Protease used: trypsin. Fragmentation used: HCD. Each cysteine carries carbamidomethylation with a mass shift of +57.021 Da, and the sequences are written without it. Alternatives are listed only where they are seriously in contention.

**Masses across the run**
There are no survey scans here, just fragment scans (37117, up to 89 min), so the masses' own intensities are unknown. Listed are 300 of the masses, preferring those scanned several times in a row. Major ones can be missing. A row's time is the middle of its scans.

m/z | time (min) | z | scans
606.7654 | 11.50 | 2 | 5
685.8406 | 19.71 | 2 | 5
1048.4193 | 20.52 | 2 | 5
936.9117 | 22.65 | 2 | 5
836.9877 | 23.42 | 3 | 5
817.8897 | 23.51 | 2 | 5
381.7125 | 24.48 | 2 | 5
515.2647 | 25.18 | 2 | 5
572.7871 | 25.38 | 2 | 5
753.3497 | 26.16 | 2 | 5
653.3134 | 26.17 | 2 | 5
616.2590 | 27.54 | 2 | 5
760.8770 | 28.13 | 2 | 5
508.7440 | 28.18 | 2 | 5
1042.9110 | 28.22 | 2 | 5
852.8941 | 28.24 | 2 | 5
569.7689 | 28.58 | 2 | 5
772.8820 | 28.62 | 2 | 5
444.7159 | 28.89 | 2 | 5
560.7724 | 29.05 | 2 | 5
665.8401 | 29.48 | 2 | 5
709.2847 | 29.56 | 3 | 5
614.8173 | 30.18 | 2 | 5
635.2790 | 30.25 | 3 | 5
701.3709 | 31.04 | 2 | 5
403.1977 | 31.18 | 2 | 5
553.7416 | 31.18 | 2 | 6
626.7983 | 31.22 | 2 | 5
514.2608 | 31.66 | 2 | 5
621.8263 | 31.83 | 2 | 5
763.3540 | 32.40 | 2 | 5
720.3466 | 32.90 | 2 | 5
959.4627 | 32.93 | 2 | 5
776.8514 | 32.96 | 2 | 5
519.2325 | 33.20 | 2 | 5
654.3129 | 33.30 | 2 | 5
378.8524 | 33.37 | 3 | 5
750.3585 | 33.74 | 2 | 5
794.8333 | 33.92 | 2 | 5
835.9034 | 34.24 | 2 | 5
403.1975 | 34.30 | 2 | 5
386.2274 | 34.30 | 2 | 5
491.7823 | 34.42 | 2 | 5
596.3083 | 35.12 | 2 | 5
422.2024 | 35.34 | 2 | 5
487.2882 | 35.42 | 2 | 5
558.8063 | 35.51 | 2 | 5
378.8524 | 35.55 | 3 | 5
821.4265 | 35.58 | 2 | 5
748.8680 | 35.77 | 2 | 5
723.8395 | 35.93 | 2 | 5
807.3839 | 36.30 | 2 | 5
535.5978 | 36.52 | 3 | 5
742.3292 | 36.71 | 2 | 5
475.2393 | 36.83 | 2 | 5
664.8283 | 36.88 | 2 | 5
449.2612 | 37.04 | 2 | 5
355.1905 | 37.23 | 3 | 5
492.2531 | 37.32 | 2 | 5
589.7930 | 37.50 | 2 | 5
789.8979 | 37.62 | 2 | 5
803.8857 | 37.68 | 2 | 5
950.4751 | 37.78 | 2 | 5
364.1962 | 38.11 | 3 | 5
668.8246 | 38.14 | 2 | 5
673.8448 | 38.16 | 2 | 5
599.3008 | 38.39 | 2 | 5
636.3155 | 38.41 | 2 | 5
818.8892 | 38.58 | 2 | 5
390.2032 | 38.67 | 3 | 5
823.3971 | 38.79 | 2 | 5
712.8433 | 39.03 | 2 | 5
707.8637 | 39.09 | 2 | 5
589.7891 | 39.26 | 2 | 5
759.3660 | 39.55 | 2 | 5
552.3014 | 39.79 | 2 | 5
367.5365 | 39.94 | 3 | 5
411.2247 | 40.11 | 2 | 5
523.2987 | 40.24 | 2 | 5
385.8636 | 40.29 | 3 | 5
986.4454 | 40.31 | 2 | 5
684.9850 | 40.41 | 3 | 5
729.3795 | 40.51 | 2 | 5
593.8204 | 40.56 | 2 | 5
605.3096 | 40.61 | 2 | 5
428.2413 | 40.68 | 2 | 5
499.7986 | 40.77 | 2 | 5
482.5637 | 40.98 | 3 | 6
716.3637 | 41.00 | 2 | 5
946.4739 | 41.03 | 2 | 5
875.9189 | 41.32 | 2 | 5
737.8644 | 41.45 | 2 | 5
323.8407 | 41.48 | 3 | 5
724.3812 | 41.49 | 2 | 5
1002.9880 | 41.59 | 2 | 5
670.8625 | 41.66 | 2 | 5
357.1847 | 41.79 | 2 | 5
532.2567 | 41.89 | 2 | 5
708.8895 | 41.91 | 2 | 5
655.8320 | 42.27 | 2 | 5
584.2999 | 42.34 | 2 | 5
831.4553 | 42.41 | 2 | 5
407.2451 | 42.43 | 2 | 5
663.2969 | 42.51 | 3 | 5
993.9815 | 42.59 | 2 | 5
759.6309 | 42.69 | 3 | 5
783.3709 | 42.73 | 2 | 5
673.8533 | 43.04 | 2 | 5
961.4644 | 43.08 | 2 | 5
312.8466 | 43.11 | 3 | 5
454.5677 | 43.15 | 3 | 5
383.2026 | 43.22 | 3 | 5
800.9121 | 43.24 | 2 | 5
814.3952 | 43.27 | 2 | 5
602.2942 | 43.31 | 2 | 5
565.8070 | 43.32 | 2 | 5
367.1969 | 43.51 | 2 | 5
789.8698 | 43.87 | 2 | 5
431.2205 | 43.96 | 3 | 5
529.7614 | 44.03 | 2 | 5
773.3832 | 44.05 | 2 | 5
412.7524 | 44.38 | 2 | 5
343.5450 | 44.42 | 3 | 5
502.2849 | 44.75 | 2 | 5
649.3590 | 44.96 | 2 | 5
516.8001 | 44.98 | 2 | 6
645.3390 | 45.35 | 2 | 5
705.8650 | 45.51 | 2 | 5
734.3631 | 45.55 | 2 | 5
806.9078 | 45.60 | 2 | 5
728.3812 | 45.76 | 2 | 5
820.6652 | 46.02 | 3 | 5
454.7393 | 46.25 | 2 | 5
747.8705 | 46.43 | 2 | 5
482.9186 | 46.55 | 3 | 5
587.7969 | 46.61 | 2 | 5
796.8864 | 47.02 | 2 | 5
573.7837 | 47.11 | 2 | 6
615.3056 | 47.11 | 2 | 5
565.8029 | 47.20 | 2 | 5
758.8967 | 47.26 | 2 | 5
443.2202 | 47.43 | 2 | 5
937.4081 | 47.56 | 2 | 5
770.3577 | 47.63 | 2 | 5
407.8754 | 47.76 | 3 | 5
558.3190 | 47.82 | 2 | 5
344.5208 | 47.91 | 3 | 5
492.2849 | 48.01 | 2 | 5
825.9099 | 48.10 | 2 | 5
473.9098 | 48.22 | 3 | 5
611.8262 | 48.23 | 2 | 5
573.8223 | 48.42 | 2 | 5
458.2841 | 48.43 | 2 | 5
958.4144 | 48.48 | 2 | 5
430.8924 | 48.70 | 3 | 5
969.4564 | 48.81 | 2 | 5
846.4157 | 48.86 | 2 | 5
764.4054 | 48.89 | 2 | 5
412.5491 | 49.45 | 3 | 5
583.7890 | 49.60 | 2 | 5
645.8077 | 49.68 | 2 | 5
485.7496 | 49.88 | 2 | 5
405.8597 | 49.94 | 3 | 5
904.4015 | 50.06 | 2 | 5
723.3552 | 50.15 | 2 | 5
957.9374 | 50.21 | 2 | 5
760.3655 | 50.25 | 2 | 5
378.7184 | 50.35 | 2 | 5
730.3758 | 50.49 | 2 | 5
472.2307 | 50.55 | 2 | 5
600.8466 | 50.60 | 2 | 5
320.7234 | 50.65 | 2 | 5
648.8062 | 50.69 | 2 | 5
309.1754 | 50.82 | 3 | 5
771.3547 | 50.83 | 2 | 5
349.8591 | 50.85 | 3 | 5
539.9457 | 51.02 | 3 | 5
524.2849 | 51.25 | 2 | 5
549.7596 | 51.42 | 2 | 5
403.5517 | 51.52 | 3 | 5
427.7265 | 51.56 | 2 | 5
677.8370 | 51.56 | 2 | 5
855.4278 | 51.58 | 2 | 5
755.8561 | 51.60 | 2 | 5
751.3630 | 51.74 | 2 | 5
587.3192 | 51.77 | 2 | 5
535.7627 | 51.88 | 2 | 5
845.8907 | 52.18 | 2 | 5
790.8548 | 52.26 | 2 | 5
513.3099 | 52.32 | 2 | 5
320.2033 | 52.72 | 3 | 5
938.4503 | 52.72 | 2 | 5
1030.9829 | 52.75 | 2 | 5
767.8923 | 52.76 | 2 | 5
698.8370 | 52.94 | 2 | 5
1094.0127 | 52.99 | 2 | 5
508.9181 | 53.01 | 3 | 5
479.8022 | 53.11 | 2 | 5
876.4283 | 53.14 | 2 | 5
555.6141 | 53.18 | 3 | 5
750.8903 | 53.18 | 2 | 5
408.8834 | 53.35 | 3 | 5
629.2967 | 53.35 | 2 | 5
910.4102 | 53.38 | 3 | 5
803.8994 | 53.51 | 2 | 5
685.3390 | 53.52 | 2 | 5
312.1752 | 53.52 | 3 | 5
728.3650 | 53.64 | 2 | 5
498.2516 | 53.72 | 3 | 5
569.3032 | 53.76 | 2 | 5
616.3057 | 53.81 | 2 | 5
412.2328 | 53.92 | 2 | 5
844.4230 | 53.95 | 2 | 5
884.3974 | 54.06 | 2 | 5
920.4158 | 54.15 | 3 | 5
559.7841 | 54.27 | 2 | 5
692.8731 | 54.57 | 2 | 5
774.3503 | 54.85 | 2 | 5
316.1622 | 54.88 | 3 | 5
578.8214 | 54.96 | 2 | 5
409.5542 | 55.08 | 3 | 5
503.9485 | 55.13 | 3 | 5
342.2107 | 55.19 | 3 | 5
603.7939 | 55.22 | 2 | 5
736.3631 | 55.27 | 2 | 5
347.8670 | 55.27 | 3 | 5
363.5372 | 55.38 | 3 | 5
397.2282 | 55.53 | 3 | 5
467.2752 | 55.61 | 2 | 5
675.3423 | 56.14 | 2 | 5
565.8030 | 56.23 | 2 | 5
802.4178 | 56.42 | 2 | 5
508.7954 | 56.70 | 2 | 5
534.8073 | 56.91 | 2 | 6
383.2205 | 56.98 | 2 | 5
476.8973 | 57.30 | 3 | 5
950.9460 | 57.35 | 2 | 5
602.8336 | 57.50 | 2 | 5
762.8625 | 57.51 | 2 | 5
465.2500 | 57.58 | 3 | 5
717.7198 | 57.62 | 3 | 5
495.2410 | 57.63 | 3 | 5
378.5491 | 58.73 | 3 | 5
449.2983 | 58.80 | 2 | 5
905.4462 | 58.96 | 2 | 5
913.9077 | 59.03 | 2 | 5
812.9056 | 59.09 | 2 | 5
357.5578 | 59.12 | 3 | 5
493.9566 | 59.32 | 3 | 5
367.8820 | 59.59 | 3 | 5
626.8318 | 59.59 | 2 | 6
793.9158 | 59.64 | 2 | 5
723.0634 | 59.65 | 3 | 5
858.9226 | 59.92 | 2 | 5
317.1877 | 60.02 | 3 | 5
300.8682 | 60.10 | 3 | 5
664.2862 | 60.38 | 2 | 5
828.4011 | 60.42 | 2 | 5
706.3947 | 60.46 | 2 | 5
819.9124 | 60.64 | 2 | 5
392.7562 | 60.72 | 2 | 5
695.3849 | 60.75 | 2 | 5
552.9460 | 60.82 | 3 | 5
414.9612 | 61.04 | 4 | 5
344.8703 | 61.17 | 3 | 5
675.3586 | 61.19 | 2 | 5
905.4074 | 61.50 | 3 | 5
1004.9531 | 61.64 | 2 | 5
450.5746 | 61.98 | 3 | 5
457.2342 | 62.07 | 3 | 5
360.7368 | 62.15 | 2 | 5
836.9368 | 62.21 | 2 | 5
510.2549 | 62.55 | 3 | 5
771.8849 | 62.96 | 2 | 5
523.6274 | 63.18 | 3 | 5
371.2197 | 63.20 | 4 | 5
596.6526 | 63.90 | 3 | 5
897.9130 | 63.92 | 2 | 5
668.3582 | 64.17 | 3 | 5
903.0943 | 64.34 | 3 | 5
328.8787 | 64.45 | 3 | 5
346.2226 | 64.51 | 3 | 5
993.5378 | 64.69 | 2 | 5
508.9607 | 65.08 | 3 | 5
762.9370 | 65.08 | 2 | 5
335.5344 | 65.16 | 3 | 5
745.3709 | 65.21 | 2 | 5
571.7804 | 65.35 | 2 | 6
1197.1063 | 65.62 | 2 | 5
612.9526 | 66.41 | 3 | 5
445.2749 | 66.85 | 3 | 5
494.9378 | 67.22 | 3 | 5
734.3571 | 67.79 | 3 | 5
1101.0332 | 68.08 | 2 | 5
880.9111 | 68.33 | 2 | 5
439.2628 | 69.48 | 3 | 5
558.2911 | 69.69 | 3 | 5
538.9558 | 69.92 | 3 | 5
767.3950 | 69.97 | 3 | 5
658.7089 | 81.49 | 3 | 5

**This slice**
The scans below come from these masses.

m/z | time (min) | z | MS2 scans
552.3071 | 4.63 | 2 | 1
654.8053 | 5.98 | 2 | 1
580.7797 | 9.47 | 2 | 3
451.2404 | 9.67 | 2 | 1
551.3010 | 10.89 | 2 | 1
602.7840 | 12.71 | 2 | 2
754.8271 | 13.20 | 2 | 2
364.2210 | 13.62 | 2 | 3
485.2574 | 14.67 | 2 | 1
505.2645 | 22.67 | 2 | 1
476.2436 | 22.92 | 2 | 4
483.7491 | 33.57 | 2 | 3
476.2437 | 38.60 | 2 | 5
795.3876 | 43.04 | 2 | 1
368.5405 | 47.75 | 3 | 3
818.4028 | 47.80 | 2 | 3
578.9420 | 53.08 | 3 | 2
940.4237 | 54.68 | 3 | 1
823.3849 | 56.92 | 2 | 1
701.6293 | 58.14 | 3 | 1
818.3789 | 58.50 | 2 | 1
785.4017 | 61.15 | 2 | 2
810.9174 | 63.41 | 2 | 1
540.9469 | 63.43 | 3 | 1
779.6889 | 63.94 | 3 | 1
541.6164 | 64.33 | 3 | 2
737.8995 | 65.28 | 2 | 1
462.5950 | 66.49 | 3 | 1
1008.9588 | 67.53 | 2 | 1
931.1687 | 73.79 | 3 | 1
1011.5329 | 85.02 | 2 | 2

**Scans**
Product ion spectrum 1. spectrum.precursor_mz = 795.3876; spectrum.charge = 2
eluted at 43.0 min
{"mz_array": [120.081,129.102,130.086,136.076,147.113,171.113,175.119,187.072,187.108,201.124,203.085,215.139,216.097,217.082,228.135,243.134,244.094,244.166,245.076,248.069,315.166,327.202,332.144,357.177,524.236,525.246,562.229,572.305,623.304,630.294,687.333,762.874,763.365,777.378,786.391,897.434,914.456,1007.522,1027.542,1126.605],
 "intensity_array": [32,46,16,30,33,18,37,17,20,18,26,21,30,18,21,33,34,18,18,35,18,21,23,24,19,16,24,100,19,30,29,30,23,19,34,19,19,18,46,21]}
Top hit: SCSQVLQVDPDNVK with an M+1 precursor
ID confidence: confident, 99%
Peak assignments:
129.102 y1-H2O
130.086 y1-NH3
147.113 y1
248.069 b2
315.166 int. SQV
562.229 b5
572.305 y5
687.333 y6
786.391 y7
897.434 y8-NH3
914.456 y8
1027.542 y9
1126.605 y10

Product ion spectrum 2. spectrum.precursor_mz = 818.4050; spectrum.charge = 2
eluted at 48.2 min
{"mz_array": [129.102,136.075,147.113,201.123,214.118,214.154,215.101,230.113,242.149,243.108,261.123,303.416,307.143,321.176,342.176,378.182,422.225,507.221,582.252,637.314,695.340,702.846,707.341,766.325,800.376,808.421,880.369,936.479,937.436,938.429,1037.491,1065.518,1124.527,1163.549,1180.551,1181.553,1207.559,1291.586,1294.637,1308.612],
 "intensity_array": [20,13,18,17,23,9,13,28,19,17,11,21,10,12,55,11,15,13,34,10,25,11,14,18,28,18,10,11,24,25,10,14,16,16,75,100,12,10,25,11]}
Top hit: VDIQDEQLLCTSSK
ID confidence: fairly confident, 90%
Peak assignments:
129.102 y1-H2O
147.113 y1
215.101 b2
321.176 y3
422.225 y4
582.252 y5
695.340 y6
808.421 y7
936.479 y8
1065.518 y9
1180.551 y10
1181.553 y10 isotope
1291.586 y11-NH3
1308.612 y11
Apparently also in the isolation window: VNQIGSVTESIEACK, charge 2, m/z 817.91; its peaks: b2 214.118, y2 307.143, b3 342.176, y3 378.182, y4 507.221, y6 707.341

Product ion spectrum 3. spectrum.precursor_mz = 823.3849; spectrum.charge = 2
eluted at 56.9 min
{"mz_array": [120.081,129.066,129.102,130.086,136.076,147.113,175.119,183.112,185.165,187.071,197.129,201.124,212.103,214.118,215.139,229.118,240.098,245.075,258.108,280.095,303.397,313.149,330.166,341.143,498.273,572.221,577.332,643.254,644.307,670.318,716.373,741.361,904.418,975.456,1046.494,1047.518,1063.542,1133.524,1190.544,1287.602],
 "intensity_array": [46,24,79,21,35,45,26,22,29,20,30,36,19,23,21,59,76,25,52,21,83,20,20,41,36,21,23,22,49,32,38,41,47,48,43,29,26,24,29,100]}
Top hit: unassigned

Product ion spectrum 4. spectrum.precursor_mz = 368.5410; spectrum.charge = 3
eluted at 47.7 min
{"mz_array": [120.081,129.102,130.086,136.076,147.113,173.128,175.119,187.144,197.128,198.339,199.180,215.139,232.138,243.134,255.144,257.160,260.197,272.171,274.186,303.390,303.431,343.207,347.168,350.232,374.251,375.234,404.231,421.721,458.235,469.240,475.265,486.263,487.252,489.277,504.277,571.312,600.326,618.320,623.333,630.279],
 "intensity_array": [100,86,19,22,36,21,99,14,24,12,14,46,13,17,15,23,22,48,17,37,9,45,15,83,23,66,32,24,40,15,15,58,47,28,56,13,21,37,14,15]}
Top hit: KQTEIETVR
ID confidence: confident, 99%
Peak assignments:
120.081 b2-H2O^2+
175.119 y1
257.160 b2
274.186 y2
375.234 y3
469.240 b4-H2O
486.263 y4-H2O
487.252 b4
504.277 y4

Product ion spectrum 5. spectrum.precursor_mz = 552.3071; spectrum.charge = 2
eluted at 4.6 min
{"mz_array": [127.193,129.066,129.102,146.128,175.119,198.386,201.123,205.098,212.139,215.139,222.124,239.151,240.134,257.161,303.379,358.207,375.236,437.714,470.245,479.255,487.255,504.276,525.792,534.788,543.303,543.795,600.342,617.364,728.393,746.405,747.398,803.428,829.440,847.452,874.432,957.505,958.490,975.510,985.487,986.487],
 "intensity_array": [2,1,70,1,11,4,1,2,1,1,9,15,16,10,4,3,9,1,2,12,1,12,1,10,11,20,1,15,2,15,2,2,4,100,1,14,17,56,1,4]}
The same neutral mass as scan 4, in a different charge state, but 43 min earlier. Shared peaks include that scan's b2, b4, y1, y3 and y4.
Top hit: KQTEIETVR
ID confidence: confident, 99%
Peak assignments:
175.119 y1
201.123 int. TV
239.151 b2-H2O
240.134 b2-NH3
257.161 b2
358.207 b3
375.236 y3
479.255 y8-H2O^2+
487.255 b4
504.276 y4
543.303 parent-H2O^2+
543.795 parent-NH3^2+
600.342 b5
617.364 y5
728.393 y6-H2O
746.405 y6
829.440 y7-H2O
847.452 y7
957.505 y8-H2O
958.490 y8-NH3
975.510 y8

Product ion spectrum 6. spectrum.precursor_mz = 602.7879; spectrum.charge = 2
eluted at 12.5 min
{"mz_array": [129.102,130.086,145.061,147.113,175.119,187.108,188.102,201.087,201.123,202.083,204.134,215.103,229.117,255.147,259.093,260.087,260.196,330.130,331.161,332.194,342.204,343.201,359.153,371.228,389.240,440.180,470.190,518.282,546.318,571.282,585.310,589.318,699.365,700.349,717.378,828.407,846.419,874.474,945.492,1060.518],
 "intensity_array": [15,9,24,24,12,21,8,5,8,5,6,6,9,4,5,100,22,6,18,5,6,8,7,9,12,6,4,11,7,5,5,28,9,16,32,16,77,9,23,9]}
Top hit: SGDVEQAEEIK
ID confidence: confident, 99%
Peak assignments:
129.102 y1-H2O
130.086 y1-NH3
145.061 b2
147.113 y1
187.108 int. DV-CO
201.087 int. AE
201.123 int. VE-CO
215.103 int. DV
229.117 int. VE
259.093 int. EE
260.087 b3
260.196 y2
330.130 int. AEE
331.161 a4
359.153 b4
371.228 y3-H2O
389.240 y3
470.190 b5-H2O
518.282 y4
589.318 y5
699.365 y6-H2O
700.349 y6-NH3
717.378 y6
828.407 y7-H2O
846.419 y7
945.492 y8
1060.518 y9

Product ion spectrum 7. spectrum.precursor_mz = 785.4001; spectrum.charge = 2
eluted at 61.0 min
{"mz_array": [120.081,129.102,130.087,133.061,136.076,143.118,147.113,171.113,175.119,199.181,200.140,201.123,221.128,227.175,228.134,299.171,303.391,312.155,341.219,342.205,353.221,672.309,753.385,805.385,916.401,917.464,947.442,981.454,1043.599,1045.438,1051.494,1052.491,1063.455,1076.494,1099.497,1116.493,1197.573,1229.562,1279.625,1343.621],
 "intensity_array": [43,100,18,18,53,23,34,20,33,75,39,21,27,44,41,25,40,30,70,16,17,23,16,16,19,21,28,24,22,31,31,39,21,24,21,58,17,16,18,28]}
Top hit: LINLAEDDM[Oxidation]TKYK
ID confidence: confident, 99%
Peak assignments:
129.102 y1-H2O
130.087 y1-NH3
136.076 immonium Y
147.113 y1
199.181 a2
227.175 b2
299.171 int. NLA
341.219 b3
672.309 y11^2+
916.401 y7
981.454 y8-CH4SO
1045.438 y8
1052.491 y9-CH4SO
1116.493 y9
1229.562 y10
1279.625 y11-CH4SO
1343.621 y11

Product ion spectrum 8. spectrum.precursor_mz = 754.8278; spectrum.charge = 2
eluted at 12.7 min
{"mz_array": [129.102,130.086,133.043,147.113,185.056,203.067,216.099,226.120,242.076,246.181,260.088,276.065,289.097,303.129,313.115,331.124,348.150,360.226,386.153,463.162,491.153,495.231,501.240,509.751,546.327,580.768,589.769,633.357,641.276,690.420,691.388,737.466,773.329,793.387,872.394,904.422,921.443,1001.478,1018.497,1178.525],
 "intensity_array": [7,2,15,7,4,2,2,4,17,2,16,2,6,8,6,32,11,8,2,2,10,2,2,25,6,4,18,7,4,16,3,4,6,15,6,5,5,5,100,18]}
Top hit: DSGACPQCSSVNVK
ID confidence: confident, 99%
Peak assignments:
129.102 y1-H2O
130.086 y1-NH3
133.043 immonium C(cam)
147.113 y1
185.056 b2-H2O
203.067 b2
216.099 int. SGA
226.120 int. PQ
242.076 b3-H2O
246.181 y2
260.088 b3
289.097 int. QC
303.129 a4
313.115 b4-H2O
331.124 b4
360.226 y3
463.162 a5
491.153 b5
501.240 y9-NH3^2+
509.751 y9^2+
546.327 y5
580.768 y10-H2O^2+
589.769 y10^2+
633.357 y6
793.387 y7
904.422 y8-NH3
921.443 y8
1001.478 y9-NH3
1018.497 y9
1178.525 y10

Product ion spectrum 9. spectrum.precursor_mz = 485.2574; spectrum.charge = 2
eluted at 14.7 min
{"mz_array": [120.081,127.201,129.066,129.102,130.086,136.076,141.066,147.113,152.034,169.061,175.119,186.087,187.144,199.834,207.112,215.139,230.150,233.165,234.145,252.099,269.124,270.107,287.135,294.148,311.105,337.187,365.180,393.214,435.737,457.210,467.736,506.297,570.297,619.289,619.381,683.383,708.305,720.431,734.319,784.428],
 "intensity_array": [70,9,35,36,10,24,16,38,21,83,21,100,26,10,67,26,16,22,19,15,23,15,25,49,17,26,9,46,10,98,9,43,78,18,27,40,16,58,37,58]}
Top hit: GQTLIYM[Oxidation]K
ID confidence: confident, 99%
Peak assignments:
129.102 y1-H2O
130.086 y1-NH3
136.076 immonium Y
147.113 y1
169.061 b2-NH3
186.087 b2
187.144 int. TL-CO
215.139 int. TL
230.150 y2-CH4SO
269.124 b3-H2O
270.107 b3-NH3
287.135 b3
294.148 y2
311.105 int. YM[Oxidation]
393.214 y3-CH4SO
457.210 y3
506.297 y4-CH4SO
570.297 y4
619.381 y5-CH4SO
683.383 y5
720.431 y6-CH4SO
784.428 y6

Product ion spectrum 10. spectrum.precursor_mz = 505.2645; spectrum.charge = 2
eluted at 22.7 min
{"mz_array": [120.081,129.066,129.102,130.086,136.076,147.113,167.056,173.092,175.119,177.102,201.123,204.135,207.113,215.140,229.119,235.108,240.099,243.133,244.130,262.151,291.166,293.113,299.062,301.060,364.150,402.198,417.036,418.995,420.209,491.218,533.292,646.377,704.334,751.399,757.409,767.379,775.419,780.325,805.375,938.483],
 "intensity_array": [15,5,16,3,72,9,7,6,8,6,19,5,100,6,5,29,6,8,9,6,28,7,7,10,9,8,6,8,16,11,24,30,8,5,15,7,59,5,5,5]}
Top hit: AYELLESGK
ID confidence: confident, 99%
Peak assignments:
129.102 y1-H2O
130.086 y1-NH3
136.076 immonium Y
147.113 y1
204.135 y2
207.113 a2
215.140 int. EL-CO
235.108 b2
243.133 int. EL
291.166 y3
293.113 int. YE
364.150 b3
402.198 y4-H2O
420.209 y4
533.292 y5
646.377 y6
757.409 y7-H2O
775.419 y7
938.483 y8

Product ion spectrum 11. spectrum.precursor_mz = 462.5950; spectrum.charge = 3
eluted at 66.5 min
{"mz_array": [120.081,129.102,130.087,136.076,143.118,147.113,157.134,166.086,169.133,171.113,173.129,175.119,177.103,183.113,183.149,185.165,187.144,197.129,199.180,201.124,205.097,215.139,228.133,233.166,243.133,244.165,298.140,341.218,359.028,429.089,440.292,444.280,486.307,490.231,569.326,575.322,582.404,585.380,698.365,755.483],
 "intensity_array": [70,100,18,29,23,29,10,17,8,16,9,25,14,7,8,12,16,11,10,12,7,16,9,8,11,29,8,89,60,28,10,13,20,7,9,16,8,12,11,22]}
Top hit: IKGFELEEVPPK
ID confidence: confident, 99%
Peak assignments:
120.081 immonium F
129.102 y1-H2O
130.087 y1-NH3
147.113 y1
171.113 y3^2+
244.165 y2
341.218 y3
440.292 y4
569.326 y5
575.322 b5
698.365 y6

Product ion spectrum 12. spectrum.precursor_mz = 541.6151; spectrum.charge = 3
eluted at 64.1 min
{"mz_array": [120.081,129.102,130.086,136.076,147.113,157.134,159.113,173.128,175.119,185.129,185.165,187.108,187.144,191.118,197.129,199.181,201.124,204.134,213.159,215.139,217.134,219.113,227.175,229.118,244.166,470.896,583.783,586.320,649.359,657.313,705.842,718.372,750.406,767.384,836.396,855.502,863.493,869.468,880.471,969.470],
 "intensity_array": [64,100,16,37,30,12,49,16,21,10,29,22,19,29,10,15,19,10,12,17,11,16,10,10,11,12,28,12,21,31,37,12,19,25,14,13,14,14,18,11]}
Top hit: SVLEEVKTCTLEGR with an M+2 precursor
ID confidence: tentative, 40%
Competing matches: LVVGCMTRSPVEFK (doubtful, 10%); anything else (tentative, 50%)
Peak assignments (top candidate):
159.113 a2
175.119 y1
187.108 b2
836.396 y7
869.468 b8-NH3

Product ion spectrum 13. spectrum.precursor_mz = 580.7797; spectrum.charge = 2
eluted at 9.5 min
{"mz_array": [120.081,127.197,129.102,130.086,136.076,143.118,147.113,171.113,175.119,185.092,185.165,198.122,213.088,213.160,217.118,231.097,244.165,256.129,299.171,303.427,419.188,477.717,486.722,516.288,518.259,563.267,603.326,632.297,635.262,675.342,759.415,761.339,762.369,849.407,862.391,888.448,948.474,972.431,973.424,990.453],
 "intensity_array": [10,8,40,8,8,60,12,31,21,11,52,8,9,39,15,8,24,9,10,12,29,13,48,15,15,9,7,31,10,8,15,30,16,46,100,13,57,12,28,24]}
Top hit: GLQTENVRDE
ID confidence: confident, 99%
Peak assignments:
143.118 a2
171.113 b2
213.088 int. TE-H2O
231.097 int. TE
299.171 b3
419.188 y3
486.722 y8-H2O^2+
518.259 y4
632.297 y5
761.339 y6
862.391 y7
972.431 y8-H2O
973.424 y8-NH3
990.453 y8

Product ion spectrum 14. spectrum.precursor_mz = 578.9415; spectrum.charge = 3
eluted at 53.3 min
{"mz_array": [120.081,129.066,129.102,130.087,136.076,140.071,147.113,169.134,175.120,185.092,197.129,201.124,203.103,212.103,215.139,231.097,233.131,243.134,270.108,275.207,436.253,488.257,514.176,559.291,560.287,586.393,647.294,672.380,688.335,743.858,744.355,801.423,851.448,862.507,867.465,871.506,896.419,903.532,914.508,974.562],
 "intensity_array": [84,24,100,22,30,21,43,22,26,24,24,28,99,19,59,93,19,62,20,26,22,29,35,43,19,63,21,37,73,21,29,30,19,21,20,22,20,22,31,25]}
Top hit: TEEPGDEDFEPTIKK
ID confidence: fairly confident, 90%
Peak assignments:
120.081 immonium F
129.102 y1-H2O
130.087 y1-NH3
147.113 y1
203.103 a2
231.097 b2
270.108 int. PGD
275.207 y2
514.176 int. PGDED
586.393 y5
688.335 y12^2+
743.858 y13-H2O^2+
744.355 y13-NH3^2+
862.507 y7

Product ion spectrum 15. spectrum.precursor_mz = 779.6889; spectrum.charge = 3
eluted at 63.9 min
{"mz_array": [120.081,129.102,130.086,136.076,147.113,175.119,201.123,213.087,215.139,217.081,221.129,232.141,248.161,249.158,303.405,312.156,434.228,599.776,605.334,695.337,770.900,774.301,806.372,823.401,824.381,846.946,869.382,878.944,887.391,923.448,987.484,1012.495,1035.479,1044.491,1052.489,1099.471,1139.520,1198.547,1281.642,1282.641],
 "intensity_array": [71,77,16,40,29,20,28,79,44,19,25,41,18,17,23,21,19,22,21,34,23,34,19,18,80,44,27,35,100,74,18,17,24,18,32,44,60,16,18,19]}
Top hit: EM[Oxidation]RPDELPDVSEVENFDATK
ID confidence: fairly confident, 95%
Peak assignments:
120.081 immonium F
129.102 y1-H2O
130.086 y1-NH3
147.113 y1
213.087 b2-CH4SO
217.081 int. SE
248.161 y2
312.156 int. PDV
434.228 y4
599.776 b10^2+
695.337 y6
774.301 b6
806.372 y7-H2O
824.381 y7
869.382 b7-H2O
887.391 b7
923.448 y8
1035.479 b9-CH4SO
1052.489 y9
1099.471 b9
1139.520 y10
1198.547 b10

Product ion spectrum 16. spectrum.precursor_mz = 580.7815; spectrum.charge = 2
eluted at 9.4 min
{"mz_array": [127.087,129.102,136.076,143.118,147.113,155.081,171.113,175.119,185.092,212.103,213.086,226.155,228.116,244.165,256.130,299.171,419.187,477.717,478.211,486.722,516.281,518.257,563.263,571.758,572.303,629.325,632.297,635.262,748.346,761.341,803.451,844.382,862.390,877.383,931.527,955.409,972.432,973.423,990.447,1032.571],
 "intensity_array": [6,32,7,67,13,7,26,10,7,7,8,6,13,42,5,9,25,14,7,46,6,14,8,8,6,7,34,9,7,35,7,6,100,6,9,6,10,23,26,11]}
The same precursor as scan 13 and at about the same time. The peaks in common include that scan's b2, b3, y3, y4, y5, y6, y7 and y8.
Top hit: GLQTENVRDE
ID confidence: confident, 99%
Peak assignments:
143.118 a2
171.113 b2
299.171 b3
419.187 y3
486.722 y8-H2O^2+
518.257 y4
632.297 y5
761.341 y6
844.382 y7-H2O
862.390 y7
972.432 y8-H2O
973.423 y8-NH3
990.447 y8

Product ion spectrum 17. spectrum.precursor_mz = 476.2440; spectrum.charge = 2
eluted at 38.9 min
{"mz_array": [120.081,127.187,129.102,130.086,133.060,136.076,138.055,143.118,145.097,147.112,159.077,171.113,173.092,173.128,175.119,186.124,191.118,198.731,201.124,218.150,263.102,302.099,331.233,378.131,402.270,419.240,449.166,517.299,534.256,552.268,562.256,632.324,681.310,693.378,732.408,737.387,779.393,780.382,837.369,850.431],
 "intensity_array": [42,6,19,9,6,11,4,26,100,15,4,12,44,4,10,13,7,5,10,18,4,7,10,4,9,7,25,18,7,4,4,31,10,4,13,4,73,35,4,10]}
Top hit: TAFDDAIAK
ID confidence: confident, 99%
Peak assignments:
120.081 immonium F
129.102 y1-H2O
130.086 y1-NH3
145.097 a2
147.112 y1
173.092 b2
201.124 y2-NH3
218.150 y2
263.102 int. FD
302.099 int. DDA
331.233 y3
378.131 int. FDD
402.270 y4
449.166 int. AFDD
517.299 y5
632.324 y6
779.393 y7
850.431 y8

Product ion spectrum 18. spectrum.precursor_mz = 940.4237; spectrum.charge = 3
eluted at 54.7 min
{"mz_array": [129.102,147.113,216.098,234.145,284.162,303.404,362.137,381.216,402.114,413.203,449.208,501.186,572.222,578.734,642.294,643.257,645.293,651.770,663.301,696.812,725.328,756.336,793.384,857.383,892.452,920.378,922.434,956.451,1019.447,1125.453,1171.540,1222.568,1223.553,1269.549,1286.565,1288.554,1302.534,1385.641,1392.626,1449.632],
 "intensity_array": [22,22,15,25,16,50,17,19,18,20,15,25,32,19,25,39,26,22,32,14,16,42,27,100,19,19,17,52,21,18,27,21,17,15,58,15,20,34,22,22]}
Top hit: none found

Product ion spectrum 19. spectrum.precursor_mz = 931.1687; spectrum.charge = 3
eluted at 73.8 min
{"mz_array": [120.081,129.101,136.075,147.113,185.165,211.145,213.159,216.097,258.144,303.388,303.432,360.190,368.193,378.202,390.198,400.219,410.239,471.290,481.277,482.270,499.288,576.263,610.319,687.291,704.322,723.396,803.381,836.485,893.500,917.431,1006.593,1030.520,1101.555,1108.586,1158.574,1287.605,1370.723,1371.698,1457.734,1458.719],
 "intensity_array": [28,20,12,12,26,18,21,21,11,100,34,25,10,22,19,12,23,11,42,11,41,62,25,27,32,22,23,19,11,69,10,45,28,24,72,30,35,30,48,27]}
Top hit: LVNTAPLAQAELLGLEGAINVQGEDQK
ID confidence: confident, 99%
Peak assignments:
129.101 y1-H2O
147.113 y1
185.165 a2
211.145 int. PL
213.159 b2
216.097 int. NT
258.144 y2-NH3
390.198 y3
410.239 b4-H2O
471.290 a5
481.277 b5-H2O
499.288 b5
576.263 y5
610.319 int. PLAQAE
687.291 y6-NH3
704.322 y6
803.381 y7
917.431 y8
1030.520 y9
1101.555 y10
1108.586 b11
1158.574 y11
1287.605 y12
1457.734 y14

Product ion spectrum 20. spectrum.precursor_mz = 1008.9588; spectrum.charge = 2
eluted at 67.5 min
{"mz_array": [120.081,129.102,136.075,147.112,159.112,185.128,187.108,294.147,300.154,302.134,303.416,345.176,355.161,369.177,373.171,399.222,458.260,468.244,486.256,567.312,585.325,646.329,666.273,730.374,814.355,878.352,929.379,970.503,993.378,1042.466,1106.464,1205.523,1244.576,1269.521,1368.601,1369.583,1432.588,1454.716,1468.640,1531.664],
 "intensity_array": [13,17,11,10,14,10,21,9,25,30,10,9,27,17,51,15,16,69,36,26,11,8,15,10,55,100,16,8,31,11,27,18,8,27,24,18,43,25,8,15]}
Top hit: SVDALVYYIDPDNEEM[Oxidation]K
ID confidence: confident, 99%
Peak assignments:
129.102 y1-H2O
136.075 immonium Y
147.112 y1
159.112 a2
185.128 int. AL
187.108 b2
294.147 y2
300.154 int. DAL
302.134 b3
345.176 a4
355.161 b4-H2O
373.171 b4
399.222 int. VDAL
458.260 a5
468.244 b5-H2O
486.256 b5
567.312 b6-H2O
585.325 b6
666.273 y5
730.374 b7-H2O
814.355 y13-NH3^2+
878.352 y7
929.379 y8-CH4SO
993.378 y8
1042.466 y9-CH4SO
1106.464 y9
1205.523 y10-CH4SO
1269.521 y10
1432.588 y11
1531.664 y12

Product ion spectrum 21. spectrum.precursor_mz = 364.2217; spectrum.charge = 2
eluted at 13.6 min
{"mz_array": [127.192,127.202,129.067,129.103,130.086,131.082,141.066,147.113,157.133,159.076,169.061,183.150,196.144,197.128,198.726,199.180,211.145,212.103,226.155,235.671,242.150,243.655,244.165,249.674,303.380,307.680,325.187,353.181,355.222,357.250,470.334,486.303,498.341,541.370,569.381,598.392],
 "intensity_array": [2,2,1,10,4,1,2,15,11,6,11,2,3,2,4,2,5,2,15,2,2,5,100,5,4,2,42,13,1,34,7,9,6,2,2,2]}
Top hit: EGAIIPK
ID confidence: leaning, 70%
Competing matches: EGALLPK (doubtful, 30%)
Peak assignments (top candidate):
129.067 int. GA
129.103 y1-H2O
130.086 y1-NH3
147.113 y1
159.076 a2
169.061 b2-H2O
183.150 int. IP-CO
211.145 int. IP
226.155 y2-H2O
235.671 y4^2+
242.150 int. GAI
244.165 y2
353.181 b4-H2O
357.250 y3
470.334 y4
541.370 y5
598.392 y6

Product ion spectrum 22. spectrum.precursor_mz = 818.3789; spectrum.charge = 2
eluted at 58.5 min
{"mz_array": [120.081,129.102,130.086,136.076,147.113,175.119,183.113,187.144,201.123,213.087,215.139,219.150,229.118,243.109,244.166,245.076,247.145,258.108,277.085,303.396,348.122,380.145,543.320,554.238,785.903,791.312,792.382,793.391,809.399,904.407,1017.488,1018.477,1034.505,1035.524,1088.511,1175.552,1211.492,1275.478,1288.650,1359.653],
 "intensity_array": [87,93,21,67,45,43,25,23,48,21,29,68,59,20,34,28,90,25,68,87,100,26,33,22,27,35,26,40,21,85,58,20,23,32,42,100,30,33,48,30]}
Top hit: M[Oxidation]EALSAILNEDEER
ID confidence: confident, 99%
Peak assignments:
175.119 y1
213.087 b2-CH4SO
277.085 b2
348.122 b3
791.312 y6
904.407 y7
1017.488 y8
1088.511 b10
1175.552 y10
1288.650 y11
1359.653 y12

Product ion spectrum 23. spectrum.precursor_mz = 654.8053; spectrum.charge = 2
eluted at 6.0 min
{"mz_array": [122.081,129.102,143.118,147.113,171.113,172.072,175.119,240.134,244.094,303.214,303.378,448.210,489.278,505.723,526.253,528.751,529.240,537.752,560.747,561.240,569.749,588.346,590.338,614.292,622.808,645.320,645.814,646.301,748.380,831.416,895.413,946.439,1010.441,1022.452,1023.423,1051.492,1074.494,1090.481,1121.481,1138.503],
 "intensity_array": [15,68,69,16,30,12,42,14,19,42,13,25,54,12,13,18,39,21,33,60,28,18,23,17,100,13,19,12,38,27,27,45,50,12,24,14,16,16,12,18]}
Top hit: GLQDM[Oxidation]CVGEKR
ID confidence: confident, 99%
Peak assignments:
143.118 a2
171.113 b2
175.119 y1
244.094 int. QD
303.214 y2
448.210 y7^2+
489.278 y4
505.723 y8^2+
537.752 y9-CH4SO^2+
560.747 y9-H2O^2+
561.240 b5
569.749 y9^2+
588.346 y5
622.808 parent-CH4SO^2+
748.380 y6
831.416 y7-CH4SO
895.413 y7
946.439 y8-CH4SO
1010.441 y8
1074.494 y9-CH4SO
1121.481 y9-NH3
1138.503 y9

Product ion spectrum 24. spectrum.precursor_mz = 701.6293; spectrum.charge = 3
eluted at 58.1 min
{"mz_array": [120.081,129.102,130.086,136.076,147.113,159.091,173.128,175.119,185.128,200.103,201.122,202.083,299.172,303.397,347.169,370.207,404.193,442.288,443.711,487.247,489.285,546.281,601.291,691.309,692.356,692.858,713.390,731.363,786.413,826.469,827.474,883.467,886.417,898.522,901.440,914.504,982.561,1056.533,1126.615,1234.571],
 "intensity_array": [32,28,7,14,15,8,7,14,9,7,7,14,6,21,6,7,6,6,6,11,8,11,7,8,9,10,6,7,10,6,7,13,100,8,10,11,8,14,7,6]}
Top hit: SNNCM[Oxidation]VM[Oxidation]WFDGKNPNEK
ID confidence: confident, 99%
Peak assignments:
120.081 immonium F
129.102 y1-H2O
130.086 y1-NH3
147.113 y1
159.091 immonium W
202.083 b2
487.247 y4
601.291 y5
691.309 y11^2+
786.413 y7
901.440 y8
1234.571 y10
Apparently also in the isolation window: FAQGLPGADGAWGR, charge 2, m/z 701.85; its peaks: y1 175.119, b3 347.169, b4 404.193, y5 546.281, y9 886.417

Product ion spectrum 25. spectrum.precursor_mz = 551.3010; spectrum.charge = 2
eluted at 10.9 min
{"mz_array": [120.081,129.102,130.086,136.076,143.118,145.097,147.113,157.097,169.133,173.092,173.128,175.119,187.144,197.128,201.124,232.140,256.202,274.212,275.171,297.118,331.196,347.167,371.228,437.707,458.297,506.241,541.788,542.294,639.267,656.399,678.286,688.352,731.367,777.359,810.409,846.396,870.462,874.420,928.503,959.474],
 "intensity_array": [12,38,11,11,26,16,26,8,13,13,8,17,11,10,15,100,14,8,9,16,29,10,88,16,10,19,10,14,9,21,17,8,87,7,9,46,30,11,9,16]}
Top hit: no confident match

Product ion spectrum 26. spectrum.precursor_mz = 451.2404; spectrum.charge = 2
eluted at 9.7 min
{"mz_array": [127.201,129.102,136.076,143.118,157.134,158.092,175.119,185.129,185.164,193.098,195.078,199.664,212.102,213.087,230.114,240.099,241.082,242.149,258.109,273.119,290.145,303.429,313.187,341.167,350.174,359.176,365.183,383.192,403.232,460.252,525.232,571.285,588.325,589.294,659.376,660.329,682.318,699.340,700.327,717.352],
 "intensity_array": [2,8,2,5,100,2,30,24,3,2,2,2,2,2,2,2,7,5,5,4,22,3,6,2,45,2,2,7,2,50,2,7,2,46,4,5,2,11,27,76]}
Top hit: AIQEGIDR
ID confidence: fairly confident, 95%
Peak assignments:
157.134 a2
158.092 y1-NH3
175.119 y1
185.129 b2
230.114 int. QE-CO
240.099 int. QE-H2O
242.149 int. IQ
258.109 int. QE
273.119 y2-NH3
290.145 y2
313.187 b3
350.174 y6-H2O^2+
359.176 y6^2+
403.232 y3
460.252 y4
571.285 y5-H2O
589.294 y5
699.340 y6-H2O
700.327 y6-NH3
717.352 y6

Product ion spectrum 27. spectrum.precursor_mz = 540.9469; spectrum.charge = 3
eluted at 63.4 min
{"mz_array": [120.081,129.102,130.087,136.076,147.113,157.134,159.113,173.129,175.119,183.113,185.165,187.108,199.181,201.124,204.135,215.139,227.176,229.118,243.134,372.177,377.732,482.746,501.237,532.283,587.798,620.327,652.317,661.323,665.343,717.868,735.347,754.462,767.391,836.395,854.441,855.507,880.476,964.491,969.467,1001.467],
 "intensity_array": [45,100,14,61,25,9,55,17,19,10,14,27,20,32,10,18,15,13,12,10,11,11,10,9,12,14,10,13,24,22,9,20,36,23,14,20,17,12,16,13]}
Top hit: SVLEEVKTCTLEGR
ID confidence: confident, 99%
Peak assignments:
159.113 a2
175.119 y1
187.108 b2
372.177 int. LEE
482.746 y8^2+
532.283 y9^2+
587.798 y10-H2O^2+
652.317 y11-H2O^2+
661.323 y11^2+
717.868 y12^2+
735.347 y6
836.395 y7
964.491 y8

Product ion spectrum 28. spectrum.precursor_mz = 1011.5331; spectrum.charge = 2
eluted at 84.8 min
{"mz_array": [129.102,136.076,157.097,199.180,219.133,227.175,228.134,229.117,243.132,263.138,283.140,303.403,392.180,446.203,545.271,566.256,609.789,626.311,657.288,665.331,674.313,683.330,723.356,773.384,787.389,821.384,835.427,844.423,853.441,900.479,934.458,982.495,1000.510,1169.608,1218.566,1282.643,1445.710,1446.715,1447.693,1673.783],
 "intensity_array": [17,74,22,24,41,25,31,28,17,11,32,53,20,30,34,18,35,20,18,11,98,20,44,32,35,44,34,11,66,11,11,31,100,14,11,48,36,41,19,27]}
Top hit: none found

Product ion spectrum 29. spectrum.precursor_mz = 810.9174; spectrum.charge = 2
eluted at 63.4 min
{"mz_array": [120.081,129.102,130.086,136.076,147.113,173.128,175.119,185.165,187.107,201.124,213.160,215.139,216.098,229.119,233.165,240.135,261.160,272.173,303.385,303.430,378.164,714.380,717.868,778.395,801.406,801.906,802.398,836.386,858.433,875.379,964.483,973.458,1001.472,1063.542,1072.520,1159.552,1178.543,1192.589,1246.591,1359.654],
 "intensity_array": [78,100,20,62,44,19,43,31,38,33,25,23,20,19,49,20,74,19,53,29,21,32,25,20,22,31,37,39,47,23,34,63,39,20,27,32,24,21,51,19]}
The same neutral mass as scan 27, at another charge and at about the same time. Shared peaks include scan 27's b2, y1, y7, y8 and y12^2+.
Top hit: SVLEEVKTCTLEGR
ID confidence: fairly confident, 90%
Peak assignments:
175.119 y1
187.107 b2
717.868 y12^2+
801.906 parent-H2O^2+
802.398 parent-NH3^2+
836.386 y7
964.483 y8
1063.542 y9
1192.589 y10

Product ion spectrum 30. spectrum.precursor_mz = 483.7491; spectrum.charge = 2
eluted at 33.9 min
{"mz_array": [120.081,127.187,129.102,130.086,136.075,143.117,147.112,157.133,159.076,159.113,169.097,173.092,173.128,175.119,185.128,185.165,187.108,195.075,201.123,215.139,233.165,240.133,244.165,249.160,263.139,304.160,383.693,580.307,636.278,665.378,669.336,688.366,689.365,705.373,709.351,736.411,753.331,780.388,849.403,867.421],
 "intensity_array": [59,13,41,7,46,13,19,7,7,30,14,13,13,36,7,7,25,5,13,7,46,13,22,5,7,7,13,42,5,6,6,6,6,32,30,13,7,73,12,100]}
Top hit: VSAEYLER
ID confidence: confident, 99%
Peak assignments:
136.075 immonium Y
159.076 int. SA
159.113 a2
169.097 b2-H2O
175.119 y1
187.108 b2
240.133 b3-H2O
304.160 y2
580.307 y4
709.351 y5
780.388 y6
849.403 y7-H2O
867.421 y7

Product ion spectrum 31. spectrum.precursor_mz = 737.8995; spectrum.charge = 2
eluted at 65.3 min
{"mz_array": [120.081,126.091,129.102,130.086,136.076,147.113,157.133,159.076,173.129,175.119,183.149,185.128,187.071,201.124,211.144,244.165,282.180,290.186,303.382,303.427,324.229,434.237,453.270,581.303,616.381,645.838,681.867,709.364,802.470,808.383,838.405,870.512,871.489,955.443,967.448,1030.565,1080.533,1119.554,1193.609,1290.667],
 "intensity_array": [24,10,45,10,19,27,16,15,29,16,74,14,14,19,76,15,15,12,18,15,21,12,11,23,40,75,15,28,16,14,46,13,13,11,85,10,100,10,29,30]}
Top hit: IAPLLEEQFTTGR
ID confidence: confident, 99%
Peak assignments:
120.081 immonium F
157.133 a2
159.076 int. TG
175.119 y1
183.149 int. PL-CO
185.128 b2
211.144 int. PL
282.180 b3
324.229 int. PLL
434.237 y4
453.270 int. PLLE
581.303 y5
645.838 y11^2+
709.364 y6
838.405 y7
967.448 y8
1080.533 y9
1193.609 y10
1290.667 y11

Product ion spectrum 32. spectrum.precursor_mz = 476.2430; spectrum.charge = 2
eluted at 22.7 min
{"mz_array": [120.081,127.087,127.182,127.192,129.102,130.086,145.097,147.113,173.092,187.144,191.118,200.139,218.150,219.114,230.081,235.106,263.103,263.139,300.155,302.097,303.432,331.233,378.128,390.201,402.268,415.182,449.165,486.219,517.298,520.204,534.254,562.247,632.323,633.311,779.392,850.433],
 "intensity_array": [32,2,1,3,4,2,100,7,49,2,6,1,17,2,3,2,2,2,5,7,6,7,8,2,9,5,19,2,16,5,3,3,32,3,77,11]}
Same precursor as scan 17, but 16 min earlier. Recurring here: that scan's y1, y2, y3, y4, y5, y6, y7 and y8.
Top hit: TAFDDAIAK
ID confidence: confident, 99%
Peak assignments:
120.081 immonium F
129.102 y1-H2O
130.086 y1-NH3
145.097 a2
147.113 y1
173.092 b2
191.118 int. AF-CO
200.139 y2-H2O
218.150 y2
219.114 int. AF
235.106 int. FD-CO
263.103 int. FD
300.155 int. DAI
302.097 int. DDA
331.233 y3
378.128 int. FDD
390.201 y7^2+
402.268 y4
415.182 int. DDAI
449.165 int. AFDD
517.298 y5
632.323 y6
779.392 y7
850.433 y8

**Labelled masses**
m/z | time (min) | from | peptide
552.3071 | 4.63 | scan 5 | KQTEIETVR
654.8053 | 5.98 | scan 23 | GLQDM[Oxidation]CVGEKR
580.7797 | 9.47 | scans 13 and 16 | GLQTENVRDE
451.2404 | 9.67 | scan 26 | AIQEGIDR
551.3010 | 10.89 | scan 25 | unknown
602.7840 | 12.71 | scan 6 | SGDVEQAEEIK
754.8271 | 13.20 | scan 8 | DSGACPQCSSVNVK
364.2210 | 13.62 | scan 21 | EGAIIPK (I or L uncertain)
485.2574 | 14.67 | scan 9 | GQTLIYM[Oxidation]K
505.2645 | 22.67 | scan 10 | AYELLESGK
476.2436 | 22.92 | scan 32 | TAFDDAIAK
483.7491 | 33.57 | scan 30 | VSAEYLER
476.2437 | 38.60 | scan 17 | TAFDDAIAK
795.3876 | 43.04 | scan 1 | SCSQVLQVDPDNVK with an M+1 precursor
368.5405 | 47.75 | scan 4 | KQTEIETVR
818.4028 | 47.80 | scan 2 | VDIQDEQLLCTSSK
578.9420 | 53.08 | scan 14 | TEEPGDEDFEPTIKK
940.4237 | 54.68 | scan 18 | unknown
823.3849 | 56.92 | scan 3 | unknown
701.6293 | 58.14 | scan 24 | SNNCM[Oxidation]VM[Oxidation]WFDGKNPNEK
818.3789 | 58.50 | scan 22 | M[Oxidation]EALSAILNEDEER
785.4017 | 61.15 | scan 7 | LINLAEDDM[Oxidation]TKYK
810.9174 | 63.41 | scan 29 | SVLEEVKTCTLEGR
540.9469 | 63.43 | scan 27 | SVLEEVKTCTLEGR
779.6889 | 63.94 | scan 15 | EM[Oxidation]RPDELPDVSEVENFDATK
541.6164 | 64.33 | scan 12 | SVLEEVKTCTLEGR with an M+2 precursor (only a guess)
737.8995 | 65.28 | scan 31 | IAPLLEEQFTTGR
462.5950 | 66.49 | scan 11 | IKGFELEEVPPK
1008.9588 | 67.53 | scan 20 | SVDALVYYIDPDNEEM[Oxidation]K
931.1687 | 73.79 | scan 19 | LVNTAPLAQAELLGLEGAINVQGEDQK
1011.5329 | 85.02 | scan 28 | unknown